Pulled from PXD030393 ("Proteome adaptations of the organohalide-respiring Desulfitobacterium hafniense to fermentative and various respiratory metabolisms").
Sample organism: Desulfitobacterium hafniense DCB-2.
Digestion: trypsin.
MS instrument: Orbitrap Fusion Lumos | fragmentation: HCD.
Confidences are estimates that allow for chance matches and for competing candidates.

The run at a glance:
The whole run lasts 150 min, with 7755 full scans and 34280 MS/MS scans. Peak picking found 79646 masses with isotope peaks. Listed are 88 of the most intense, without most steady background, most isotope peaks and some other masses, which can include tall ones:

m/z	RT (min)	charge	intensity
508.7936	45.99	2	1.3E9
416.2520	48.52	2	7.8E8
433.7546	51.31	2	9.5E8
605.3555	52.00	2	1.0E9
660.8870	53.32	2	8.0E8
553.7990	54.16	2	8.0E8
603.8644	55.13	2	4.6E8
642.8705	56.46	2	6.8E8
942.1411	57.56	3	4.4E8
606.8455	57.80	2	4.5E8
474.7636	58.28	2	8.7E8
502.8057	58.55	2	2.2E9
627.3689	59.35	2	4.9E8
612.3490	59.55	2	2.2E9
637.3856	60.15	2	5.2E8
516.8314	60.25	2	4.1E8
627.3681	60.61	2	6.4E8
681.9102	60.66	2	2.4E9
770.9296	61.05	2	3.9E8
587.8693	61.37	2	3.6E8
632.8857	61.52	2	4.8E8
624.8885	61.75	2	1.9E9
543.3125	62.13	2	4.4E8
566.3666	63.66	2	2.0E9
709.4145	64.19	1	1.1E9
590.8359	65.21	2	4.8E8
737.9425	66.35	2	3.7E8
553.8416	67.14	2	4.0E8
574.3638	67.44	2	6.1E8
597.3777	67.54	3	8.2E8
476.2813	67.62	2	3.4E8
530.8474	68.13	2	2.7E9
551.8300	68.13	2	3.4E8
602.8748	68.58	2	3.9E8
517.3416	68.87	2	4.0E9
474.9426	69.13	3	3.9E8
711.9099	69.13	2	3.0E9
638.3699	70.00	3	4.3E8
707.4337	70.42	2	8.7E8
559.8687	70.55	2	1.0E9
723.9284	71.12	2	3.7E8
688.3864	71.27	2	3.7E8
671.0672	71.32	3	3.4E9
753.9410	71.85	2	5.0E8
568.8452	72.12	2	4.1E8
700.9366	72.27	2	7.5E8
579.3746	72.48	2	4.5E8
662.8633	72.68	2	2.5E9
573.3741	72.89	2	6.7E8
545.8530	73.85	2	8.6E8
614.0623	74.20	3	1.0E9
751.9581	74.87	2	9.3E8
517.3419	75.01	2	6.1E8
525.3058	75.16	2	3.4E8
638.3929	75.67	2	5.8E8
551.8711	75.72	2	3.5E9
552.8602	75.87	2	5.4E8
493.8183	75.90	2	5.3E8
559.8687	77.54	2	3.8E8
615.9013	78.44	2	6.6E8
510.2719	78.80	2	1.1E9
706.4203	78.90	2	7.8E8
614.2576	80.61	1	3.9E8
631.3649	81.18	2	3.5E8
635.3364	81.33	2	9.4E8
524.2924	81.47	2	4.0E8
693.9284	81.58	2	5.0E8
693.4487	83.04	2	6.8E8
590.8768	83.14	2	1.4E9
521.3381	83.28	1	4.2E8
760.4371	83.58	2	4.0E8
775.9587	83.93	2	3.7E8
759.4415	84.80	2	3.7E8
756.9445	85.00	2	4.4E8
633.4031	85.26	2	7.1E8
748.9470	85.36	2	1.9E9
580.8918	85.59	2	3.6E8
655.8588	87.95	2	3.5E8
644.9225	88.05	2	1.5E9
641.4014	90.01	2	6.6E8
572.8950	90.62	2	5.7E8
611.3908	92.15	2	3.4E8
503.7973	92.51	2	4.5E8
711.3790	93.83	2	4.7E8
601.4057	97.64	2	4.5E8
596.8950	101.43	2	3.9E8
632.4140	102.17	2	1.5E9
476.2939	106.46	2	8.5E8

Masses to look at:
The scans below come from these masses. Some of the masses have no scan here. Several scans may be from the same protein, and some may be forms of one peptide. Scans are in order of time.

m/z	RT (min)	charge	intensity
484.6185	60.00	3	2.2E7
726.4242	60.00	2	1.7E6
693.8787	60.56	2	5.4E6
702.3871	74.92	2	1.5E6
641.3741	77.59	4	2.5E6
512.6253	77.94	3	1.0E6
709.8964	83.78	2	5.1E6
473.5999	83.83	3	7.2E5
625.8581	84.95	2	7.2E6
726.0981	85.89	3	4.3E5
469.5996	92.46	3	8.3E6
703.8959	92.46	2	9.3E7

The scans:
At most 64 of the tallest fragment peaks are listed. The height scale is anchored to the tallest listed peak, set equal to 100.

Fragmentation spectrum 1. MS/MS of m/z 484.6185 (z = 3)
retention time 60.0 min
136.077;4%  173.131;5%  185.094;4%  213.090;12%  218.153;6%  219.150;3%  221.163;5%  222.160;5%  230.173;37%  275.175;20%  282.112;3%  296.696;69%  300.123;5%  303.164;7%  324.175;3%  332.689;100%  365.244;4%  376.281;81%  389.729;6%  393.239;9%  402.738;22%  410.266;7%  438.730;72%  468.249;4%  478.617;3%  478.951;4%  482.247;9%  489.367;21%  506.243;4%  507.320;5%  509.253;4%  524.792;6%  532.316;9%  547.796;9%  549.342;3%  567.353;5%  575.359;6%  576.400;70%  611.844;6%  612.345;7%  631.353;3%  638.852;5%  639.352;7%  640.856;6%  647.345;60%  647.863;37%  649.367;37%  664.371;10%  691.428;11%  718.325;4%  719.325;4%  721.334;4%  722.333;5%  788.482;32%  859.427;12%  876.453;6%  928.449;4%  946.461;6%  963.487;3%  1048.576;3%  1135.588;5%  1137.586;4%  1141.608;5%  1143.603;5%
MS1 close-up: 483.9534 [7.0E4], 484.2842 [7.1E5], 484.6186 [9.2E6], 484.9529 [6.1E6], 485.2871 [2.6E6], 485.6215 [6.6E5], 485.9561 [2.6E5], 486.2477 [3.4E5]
Peaks accounted for: y1 at 376.281, y2 at 489.367, y3 at 576.400, y4 at 691.428, y5 at 788.482, b1 at 393.239, b2 at 549.342, b2^2 at 275.175, b3 at 664.371, b3^2 at 332.689, b5 at 876.453, b5^2 at 438.730, b6 at 963.487, b6^2 at 482.247, b2-NH3 at 532.316, b3-NH3 at 647.345, b3-NH3^2 at 324.175, b5-NH3 at 859.427, b6-NH3 at 946.461, a1 at 365.244, prec-H2O^3 at 478.617, internal-DP-CO at 185.094, internal-DP at 213.090, internal-PDS-H2O at 282.112, internal-PDS at 300.123, imm Y at 136.077, cleaved tag at 230.173, prec-H2O^3 iso1 at 478.951
Assignment: [TMT6plex]-YRDPDSIK[TMT6plex], 0.99
Protein: Extracellular solute-binding protein family 5 (Dhaf_3016, B8FZX8)

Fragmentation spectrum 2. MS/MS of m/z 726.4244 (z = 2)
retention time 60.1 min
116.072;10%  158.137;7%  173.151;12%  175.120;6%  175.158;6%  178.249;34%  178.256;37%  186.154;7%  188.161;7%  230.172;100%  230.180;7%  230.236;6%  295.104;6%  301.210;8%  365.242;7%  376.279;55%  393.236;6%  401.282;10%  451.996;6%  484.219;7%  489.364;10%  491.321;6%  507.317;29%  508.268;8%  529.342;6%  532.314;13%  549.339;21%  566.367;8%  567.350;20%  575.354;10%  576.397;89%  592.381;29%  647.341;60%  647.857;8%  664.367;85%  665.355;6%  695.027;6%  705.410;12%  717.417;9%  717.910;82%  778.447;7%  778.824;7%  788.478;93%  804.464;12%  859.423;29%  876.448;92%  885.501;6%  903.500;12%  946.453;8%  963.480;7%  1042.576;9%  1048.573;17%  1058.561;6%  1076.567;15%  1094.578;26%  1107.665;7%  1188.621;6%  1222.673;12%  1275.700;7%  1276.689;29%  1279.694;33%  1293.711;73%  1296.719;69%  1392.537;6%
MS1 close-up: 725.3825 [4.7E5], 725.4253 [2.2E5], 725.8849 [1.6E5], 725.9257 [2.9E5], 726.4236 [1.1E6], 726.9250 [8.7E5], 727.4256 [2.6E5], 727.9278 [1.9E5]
The same neutral mass as scan 1, at another charge and at about the same time. The peaks in common include that scan's b2, b3, b5, b6, y1, y2, y3 and y5.
Peaks accounted for: y1 at 376.279, y2 at 489.364, y3 at 576.397, y5 at 788.478, y6 at 903.500, b1 at 393.236, b2 at 549.339, b3 at 664.367, b5 at 876.448, b6 at 963.480, b7 at 1076.567, y6-H2O at 885.501, y7-NH3 at 1042.576, b2-NH3 at 532.314, b3-NH3 at 647.341, b5-NH3 at 859.423, b6-NH3 at 946.453, b7-H2O at 1058.561, a1 at 365.242, a7 at 1048.573, prec-H2O^2 at 717.417, prec-NH3^2 at 717.910, internal-RDPD at 484.219, cleaved tag at 230.172
Assignment: [TMT6plex]-YRDPDSIK[TMT6plex], 0.99
Protein: Extracellular solute-binding protein family 5 (Dhaf_3016, B8FZX8)

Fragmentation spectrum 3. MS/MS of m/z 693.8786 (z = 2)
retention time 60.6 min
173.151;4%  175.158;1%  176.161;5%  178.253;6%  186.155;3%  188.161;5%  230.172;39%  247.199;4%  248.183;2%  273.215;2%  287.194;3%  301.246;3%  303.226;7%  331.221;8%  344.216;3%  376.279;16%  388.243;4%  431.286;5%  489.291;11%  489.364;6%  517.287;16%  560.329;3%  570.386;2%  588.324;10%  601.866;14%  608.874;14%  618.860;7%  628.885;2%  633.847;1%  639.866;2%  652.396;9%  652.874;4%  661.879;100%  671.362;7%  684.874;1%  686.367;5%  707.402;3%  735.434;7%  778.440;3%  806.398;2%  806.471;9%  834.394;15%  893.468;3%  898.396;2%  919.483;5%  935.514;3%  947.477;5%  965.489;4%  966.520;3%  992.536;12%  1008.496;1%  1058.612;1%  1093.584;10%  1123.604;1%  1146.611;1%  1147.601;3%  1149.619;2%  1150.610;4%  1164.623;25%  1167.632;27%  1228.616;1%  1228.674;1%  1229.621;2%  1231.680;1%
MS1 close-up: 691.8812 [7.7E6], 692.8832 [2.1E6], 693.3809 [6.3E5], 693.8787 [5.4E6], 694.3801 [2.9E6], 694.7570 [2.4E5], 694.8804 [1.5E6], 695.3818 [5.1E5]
Peaks accounted for: y1 at 376.279, y2 at 489.364, y3 at 652.396, b1 at 331.221, b2 at 388.243, b3 at 517.287, b4 at 588.324, b6 at 898.396, y4-CH4SO at 735.434, y5-CH4SO at 806.471, y6-CH4SO at 935.514, y7-CH4SO at 992.536, b5-CH4SO at 671.362, b6-CH4SO at 834.394, b7-CH4SO at 947.477, a1 at 303.226, a3 at 489.291, a4 at 560.329, prec-CH4SO^2 at 661.879, prec-H2O^2 at 684.874, cleaved tag at 230.172
Assignment: [TMT6plex]-TGEAM[Oxidation]M[Dioxidation]IK[TMT6plex], 0.90
Protein: Extracellular solute-binding protein family 5 (Dhaf_3016, B8FZX8)

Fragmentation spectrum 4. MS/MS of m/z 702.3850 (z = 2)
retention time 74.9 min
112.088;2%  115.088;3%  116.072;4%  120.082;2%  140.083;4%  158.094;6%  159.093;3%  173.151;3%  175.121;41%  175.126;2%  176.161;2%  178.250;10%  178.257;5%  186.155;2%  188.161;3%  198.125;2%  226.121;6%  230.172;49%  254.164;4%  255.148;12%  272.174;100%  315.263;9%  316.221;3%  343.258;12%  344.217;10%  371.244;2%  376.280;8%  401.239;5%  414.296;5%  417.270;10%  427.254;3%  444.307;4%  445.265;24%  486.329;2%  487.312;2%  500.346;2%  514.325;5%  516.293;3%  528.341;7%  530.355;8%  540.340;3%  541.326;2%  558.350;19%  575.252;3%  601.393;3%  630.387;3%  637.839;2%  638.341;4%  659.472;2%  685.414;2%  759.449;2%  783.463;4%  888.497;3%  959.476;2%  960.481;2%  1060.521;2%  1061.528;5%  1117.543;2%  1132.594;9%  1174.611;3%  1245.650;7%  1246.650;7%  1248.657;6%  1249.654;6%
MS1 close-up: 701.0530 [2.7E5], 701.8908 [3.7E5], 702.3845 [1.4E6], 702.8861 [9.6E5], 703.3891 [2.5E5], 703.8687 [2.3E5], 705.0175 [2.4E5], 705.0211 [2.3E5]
Peaks accounted for: y1 at 175.121, y2 at 272.174, b1 at 344.217, b2 at 445.265, b3 at 558.350, b5 at 783.463, b8 at 1132.594, y1-NH3 at 158.094, y2-H2O at 254.164, y2-NH3 at 255.148, b2-H2O at 427.254, b3-H2O at 540.340, b3-NH3 at 541.326, a1 at 316.221, a2 at 417.270, a3 at 530.355, internal-PQ-CO at 198.125, internal-PQ at 226.121, internal-PQFSD at 575.252, imm R-NH3 at 112.088, imm F at 120.082, cleaved tag at 230.172
Assignment: [TMT6plex]-NTLPQFSDPR, 0.99
Protein: Extracellular solute-binding protein family 5 (Dhaf_3016, B8FZX8)

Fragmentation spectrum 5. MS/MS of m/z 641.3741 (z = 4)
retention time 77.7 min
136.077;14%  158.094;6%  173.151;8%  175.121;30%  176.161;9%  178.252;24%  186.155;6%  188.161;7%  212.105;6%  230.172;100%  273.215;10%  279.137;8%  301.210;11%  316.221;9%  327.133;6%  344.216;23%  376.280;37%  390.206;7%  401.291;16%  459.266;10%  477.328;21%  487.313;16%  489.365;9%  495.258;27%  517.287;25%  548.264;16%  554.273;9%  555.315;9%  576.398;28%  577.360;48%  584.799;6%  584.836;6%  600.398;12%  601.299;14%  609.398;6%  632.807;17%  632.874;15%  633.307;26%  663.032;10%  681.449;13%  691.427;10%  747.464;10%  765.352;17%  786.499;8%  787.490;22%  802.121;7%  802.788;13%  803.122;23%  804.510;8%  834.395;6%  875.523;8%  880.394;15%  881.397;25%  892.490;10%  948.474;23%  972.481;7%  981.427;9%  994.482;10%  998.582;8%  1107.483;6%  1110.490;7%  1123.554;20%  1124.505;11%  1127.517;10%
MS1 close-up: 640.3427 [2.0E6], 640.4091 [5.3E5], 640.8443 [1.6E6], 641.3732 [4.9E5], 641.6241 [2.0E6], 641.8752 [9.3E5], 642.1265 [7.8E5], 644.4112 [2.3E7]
Compared with scan 2, the neutral mass is about 1110.63 Da heavier. Shared peaks include that scan's y1, y2 and y3.
Peaks accounted for: y1 at 376.280, y2 at 489.365, y3 at 576.398, y4 at 691.427, y5 at 804.510, y8^2 at 681.449, y10^2 at 787.490, b1 at 344.216, b3 at 555.315, b6^2 at 495.258, b8^2 at 601.299, b13^3 at 663.032, y5-H2O at 786.499, b6-NH3 at 972.481, a1 at 316.221, imm Y at 136.077, cleaved tag at 230.172
Assignment: [TMT6plex]-NPNYRDPDSIK[TMT6plex]LDSIK[TMT6plex], 0.99
Protein: Extracellular solute-binding protein family 5 (Dhaf_3016, B8FZX8)

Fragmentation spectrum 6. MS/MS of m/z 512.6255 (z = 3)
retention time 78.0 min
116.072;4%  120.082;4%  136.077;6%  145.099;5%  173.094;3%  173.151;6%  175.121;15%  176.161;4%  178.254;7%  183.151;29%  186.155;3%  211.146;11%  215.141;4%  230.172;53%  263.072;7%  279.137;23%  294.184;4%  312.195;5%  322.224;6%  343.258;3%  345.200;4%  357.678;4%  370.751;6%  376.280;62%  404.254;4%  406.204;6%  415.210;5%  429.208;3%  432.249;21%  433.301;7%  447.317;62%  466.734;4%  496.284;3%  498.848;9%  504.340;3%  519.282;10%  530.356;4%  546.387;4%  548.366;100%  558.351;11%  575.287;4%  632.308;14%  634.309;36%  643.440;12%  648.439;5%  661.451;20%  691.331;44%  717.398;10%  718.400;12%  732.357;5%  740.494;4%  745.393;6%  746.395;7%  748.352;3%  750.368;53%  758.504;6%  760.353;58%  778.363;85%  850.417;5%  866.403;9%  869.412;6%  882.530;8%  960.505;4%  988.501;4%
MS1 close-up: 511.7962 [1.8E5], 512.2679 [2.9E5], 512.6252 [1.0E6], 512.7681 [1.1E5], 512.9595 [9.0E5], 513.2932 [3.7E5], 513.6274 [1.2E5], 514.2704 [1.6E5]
Peaks accounted for: y1 at 376.280, y2 at 447.317, y3 at 548.366, y4 at 661.451, y5 at 758.504, b1 at 432.249, b2 at 519.282, b3 at 634.309, b4 at 691.331, b5 at 778.363, b7 at 988.501, y3-H2O at 530.356, y4-H2O at 643.440, y4-H2O^2 at 322.224, y5-H2O at 740.494, y5-H2O^2 at 370.751, b5-H2O at 760.353, a1 at 404.254, a5 at 750.368, a7 at 960.505, internal-TA-CO at 145.099, internal-TA at 173.094, internal-PL-CO at 183.151, internal-PL at 211.146, internal-LT at 215.141, internal-PLT-H2O at 294.184, internal-PLT at 312.195, cleaved tag at 230.172
Assignment: [TMT6plex]-W[Oxidation]SDGSPLTAK[TMT6plex], 0.90
Protein: Extracellular solute-binding protein family 5 (Dhaf_3016, B8FZX8)

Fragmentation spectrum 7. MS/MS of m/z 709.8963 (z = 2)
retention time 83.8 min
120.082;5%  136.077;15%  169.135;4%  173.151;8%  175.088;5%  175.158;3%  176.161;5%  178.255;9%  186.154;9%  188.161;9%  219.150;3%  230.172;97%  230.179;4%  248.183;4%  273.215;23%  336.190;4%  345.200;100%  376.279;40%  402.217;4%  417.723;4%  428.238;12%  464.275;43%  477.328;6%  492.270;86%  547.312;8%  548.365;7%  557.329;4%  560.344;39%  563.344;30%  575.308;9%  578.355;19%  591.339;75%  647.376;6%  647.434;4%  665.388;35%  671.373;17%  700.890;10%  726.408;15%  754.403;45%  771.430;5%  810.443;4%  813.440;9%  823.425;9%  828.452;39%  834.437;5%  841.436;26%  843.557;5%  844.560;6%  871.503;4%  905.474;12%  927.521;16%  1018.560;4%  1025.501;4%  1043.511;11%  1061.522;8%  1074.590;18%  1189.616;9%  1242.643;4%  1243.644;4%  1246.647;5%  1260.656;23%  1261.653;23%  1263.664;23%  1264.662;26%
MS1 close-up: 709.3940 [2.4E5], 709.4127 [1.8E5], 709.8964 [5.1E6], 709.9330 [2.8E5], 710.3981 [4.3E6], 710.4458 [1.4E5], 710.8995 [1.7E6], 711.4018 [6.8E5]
Peaks accounted for: y1 at 376.279, y2 at 578.355, y3 at 665.388, y4 at 828.452, y5 at 927.521, y6 at 1074.590, b1 at 345.200, b2 at 492.270, b3 at 591.339, b4 at 754.403, b5 at 841.436, b6 at 1043.511, y2-H2O at 560.344, y3-H2O at 647.376, y4-H2O at 810.443, b5-H2O at 823.425, b6-H2O at 1025.501, a2 at 464.275, a3 at 563.344, a4 at 726.408, a5 at 813.440, prec-H2O^2 at 700.890, imm F at 120.082, imm Y at 136.077, cleaved tag at 230.172
Assignment: [TMT6plex]-DFVYSW[Oxidation]K[TMT6plex], 0.90
Protein: Extracellular solute-binding protein family 5 (Dhaf_3016, B8FZX8)

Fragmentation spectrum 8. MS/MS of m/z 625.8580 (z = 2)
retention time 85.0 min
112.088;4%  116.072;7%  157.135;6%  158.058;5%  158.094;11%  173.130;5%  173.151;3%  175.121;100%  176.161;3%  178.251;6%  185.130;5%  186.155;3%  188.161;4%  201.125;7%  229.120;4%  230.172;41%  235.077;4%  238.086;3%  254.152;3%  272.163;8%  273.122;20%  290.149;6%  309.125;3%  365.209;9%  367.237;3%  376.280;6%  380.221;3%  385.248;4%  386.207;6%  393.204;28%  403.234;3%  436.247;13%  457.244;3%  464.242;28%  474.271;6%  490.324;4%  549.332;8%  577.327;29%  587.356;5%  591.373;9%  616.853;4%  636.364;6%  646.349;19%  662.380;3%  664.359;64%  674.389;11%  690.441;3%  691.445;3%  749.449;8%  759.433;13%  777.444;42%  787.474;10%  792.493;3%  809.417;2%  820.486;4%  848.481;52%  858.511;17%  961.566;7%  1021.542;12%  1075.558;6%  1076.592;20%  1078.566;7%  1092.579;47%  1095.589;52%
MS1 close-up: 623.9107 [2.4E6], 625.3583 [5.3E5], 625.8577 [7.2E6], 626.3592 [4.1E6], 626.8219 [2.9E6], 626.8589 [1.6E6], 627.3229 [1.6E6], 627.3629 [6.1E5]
Peaks accounted for: y1 at 175.121, y2 at 290.149, y3 at 403.234, y4 at 474.271, y5 at 587.356, y6 at 674.389, y7 at 787.474, y8 at 858.511, b1 at 393.204, b2 at 464.242, b3 at 577.327, b4 at 664.359, b5 at 777.444, b6 at 848.481, b7 at 961.566, b8 at 1076.592, y1-NH3 at 158.094, y2-NH3 at 273.122, y3-NH3 at 386.207, y4-NH3 at 457.244, b4-H2O at 646.349, b5-H2O at 759.433, a1 at 365.209, a2 at 436.247, a3 at 549.332, a4 at 636.364, a5 at 749.449, a6 at 820.486, prec-H2O^2 at 616.853, internal-AL-CO at 157.135, internal-LS-CO at 173.130, internal-AL at 185.130, internal-LS at 201.125, internal-ID at 229.120, internal-ALS-H2O at 254.152, internal-ALS at 272.163, internal-ALSL at 385.248, imm R-NH3 at 112.088, cleaved tag at 230.172
Assignment: [TMT6plex]-M[Dioxidation]ALSLAIDR, 0.90
Protein: Extracellular solute-binding protein family 5 (Dhaf_3016, B8FZX8)

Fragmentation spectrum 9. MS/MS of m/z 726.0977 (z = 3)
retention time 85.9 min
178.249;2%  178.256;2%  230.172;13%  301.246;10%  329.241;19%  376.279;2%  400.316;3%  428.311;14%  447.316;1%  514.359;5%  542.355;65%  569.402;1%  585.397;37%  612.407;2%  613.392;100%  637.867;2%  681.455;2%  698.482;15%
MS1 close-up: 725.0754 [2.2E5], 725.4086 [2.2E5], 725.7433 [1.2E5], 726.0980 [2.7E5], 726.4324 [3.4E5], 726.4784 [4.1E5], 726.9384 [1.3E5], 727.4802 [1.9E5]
Peaks accounted for: y1 at 376.279, y2 at 447.316, b7^2 at 637.867, cleaved tag at 230.172
Assignment: [TMT6plex]-EGLK[TMT6plex]WSDGSPLTAK[TMT6plex], 0.60 or another sequence or form, 0.40
Protein: Extracellular solute-binding protein family 5 (Dhaf_3016, B8FZX8), if the peptide is right

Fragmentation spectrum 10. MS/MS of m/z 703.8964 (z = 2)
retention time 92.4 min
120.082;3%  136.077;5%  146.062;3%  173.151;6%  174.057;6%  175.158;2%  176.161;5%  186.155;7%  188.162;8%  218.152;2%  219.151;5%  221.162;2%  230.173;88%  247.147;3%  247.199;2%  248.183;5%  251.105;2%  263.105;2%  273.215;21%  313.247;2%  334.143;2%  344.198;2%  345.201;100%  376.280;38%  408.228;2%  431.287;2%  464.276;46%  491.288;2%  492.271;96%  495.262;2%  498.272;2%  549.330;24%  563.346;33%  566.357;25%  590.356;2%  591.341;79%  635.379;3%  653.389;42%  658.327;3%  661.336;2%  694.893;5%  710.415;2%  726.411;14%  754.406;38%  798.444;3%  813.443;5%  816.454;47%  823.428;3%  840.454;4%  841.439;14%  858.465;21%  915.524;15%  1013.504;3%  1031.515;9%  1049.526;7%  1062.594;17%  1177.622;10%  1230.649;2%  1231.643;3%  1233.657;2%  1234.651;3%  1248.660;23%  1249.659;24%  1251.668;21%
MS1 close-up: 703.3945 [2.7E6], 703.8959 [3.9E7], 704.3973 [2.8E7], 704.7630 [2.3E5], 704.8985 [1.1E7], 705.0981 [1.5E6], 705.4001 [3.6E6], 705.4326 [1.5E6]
Compared with scan 7, the neutral mass is about 12.00 Da lighter. The peaks in common include that scan's b1, b2, b3, b4, b5 and y1. Moved by the same mass: that scan's b6 to 1031.515, y2 to 566.357, y3 to 653.389, y4 to 816.454, y5 to 915.524.
Peaks accounted for: y1 at 376.280, y2 at 566.357, y3 at 653.389, y4 at 816.454, y5 at 915.524, y6 at 1062.594, b1 at 345.201, b2 at 492.271, b3 at 591.341, b4 at 754.406, b5 at 841.439, b6 at 1031.515, y2-NH3 at 549.330, y3-H2O at 635.379, y4-H2O at 798.444, b5-H2O at 823.428, b6-H2O at 1013.504, a2 at 464.276, a3 at 563.346, a4 at 726.411, a5 at 813.443, prec-H2O^2 at 694.893, internal-FV-CO at 219.151, internal-FV at 247.147, internal-YS at 251.105, imm F at 120.082, imm Y at 136.077, cleaved tag at 230.173
Assignment: [TMT6plex]-DFVYSW[Trp->Kynurenin]K[TMT6plex], 0.90
Protein: Extracellular solute-binding protein family 5 (Dhaf_3016, B8FZX8)

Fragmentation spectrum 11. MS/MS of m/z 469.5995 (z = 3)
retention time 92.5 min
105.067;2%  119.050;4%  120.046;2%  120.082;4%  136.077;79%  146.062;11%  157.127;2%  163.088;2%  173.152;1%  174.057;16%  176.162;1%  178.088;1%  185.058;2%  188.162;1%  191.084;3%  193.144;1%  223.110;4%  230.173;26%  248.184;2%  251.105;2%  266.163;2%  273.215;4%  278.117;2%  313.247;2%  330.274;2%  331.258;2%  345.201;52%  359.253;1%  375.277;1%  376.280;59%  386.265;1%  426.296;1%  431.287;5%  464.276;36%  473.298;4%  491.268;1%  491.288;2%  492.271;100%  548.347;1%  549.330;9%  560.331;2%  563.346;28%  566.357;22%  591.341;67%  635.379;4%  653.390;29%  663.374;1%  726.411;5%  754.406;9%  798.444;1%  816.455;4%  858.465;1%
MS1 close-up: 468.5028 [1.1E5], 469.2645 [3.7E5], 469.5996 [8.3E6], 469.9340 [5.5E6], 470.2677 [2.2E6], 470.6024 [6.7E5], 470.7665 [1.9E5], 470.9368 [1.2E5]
The same neutral mass as scan 10, in a different charge state and at about the same time. The peaks in common include scan 10's b1, b2, b3, b4, y1, y2, y3 and y4.
Peaks accounted for: y1 at 376.280, y2 at 566.357, y3 at 653.390, y4 at 816.455, b1 at 345.201, b2 at 492.271, b3 at 591.341, b4 at 754.406, y1-NH3 at 359.253, y2-H2O at 548.347, y2-NH3 at 549.330, y3-H2O at 635.379, y4-H2O at 798.444, a2 at 464.276, a3 at 563.346, a4 at 726.411, internal-YS-CO at 223.110, internal-YS at 251.105, internal-SW[Trp->Kynurenin] at 278.117, imm F at 120.082, imm Y at 136.077, cleaved tag at 230.173
Assignment: [TMT6plex]-DFVYSW[Trp->Kynurenin]K[TMT6plex], 0.90
Protein: Extracellular solute-binding protein family 5 (Dhaf_3016, B8FZX8)

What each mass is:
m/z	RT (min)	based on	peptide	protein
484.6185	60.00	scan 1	[TMT6plex]-YRDPDSIK[TMT6plex]	Extracellular solute-binding protein family 5 (B8FZX8)
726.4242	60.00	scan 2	[TMT6plex]-YRDPDSIK[TMT6plex]	Extracellular solute-binding protein family 5 (B8FZX8)
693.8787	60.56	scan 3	[TMT6plex]-TGEAM[Oxidation]M[Dioxidation]IK[TMT6plex]	Extracellular solute-binding protein family 5 (B8FZX8)
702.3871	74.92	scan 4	[TMT6plex]-NTLPQFSDPR	Extracellular solute-binding protein family 5 (B8FZX8)
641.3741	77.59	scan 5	[TMT6plex]-NPNYRDPDSIK[TMT6plex]LDSIK[TMT6plex]	Extracellular solute-binding protein family 5 (B8FZX8)
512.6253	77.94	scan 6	[TMT6plex]-W[Oxidation]SDGSPLTAK[TMT6plex]	Extracellular solute-binding protein family 5 (B8FZX8)
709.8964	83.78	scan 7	[TMT6plex]-DFVYSW[Oxidation]K[TMT6plex]	Extracellular solute-binding protein family 5 (B8FZX8)
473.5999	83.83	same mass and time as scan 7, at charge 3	[TMT6plex]-DFVYSW[Oxidation]K[TMT6plex]	Extracellular solute-binding protein family 5 (B8FZX8)
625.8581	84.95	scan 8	[TMT6plex]-M[Dioxidation]ALSLAIDR	Extracellular solute-binding protein family 5 (B8FZX8)
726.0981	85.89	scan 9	[TMT6plex]-EGLK[TMT6plex]WSDGSPLTAK[TMT6plex] (uncertain)	Extracellular solute-binding protein family 5 (B8FZX8), if the peptide is right
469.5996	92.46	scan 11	[TMT6plex]-DFVYSW[Trp->Kynurenin]K[TMT6plex]	Extracellular solute-binding protein family 5 (B8FZX8)
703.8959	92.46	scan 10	[TMT6plex]-DFVYSW[Trp->Kynurenin]K[TMT6plex]	Extracellular solute-binding protein family 5 (B8FZX8)

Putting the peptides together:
- Scans 1, 2, 3, 4, 5, 6, 7, 8, 10 and 11: 7 peptides of Extracellular solute-binding protein family 5 (Dhaf_3016, B8FZX8). These scans cover residues 108-124, 231-246, 262-269, 300-309 and 312-320 of its 545 residues. Scan 9 may belong here too.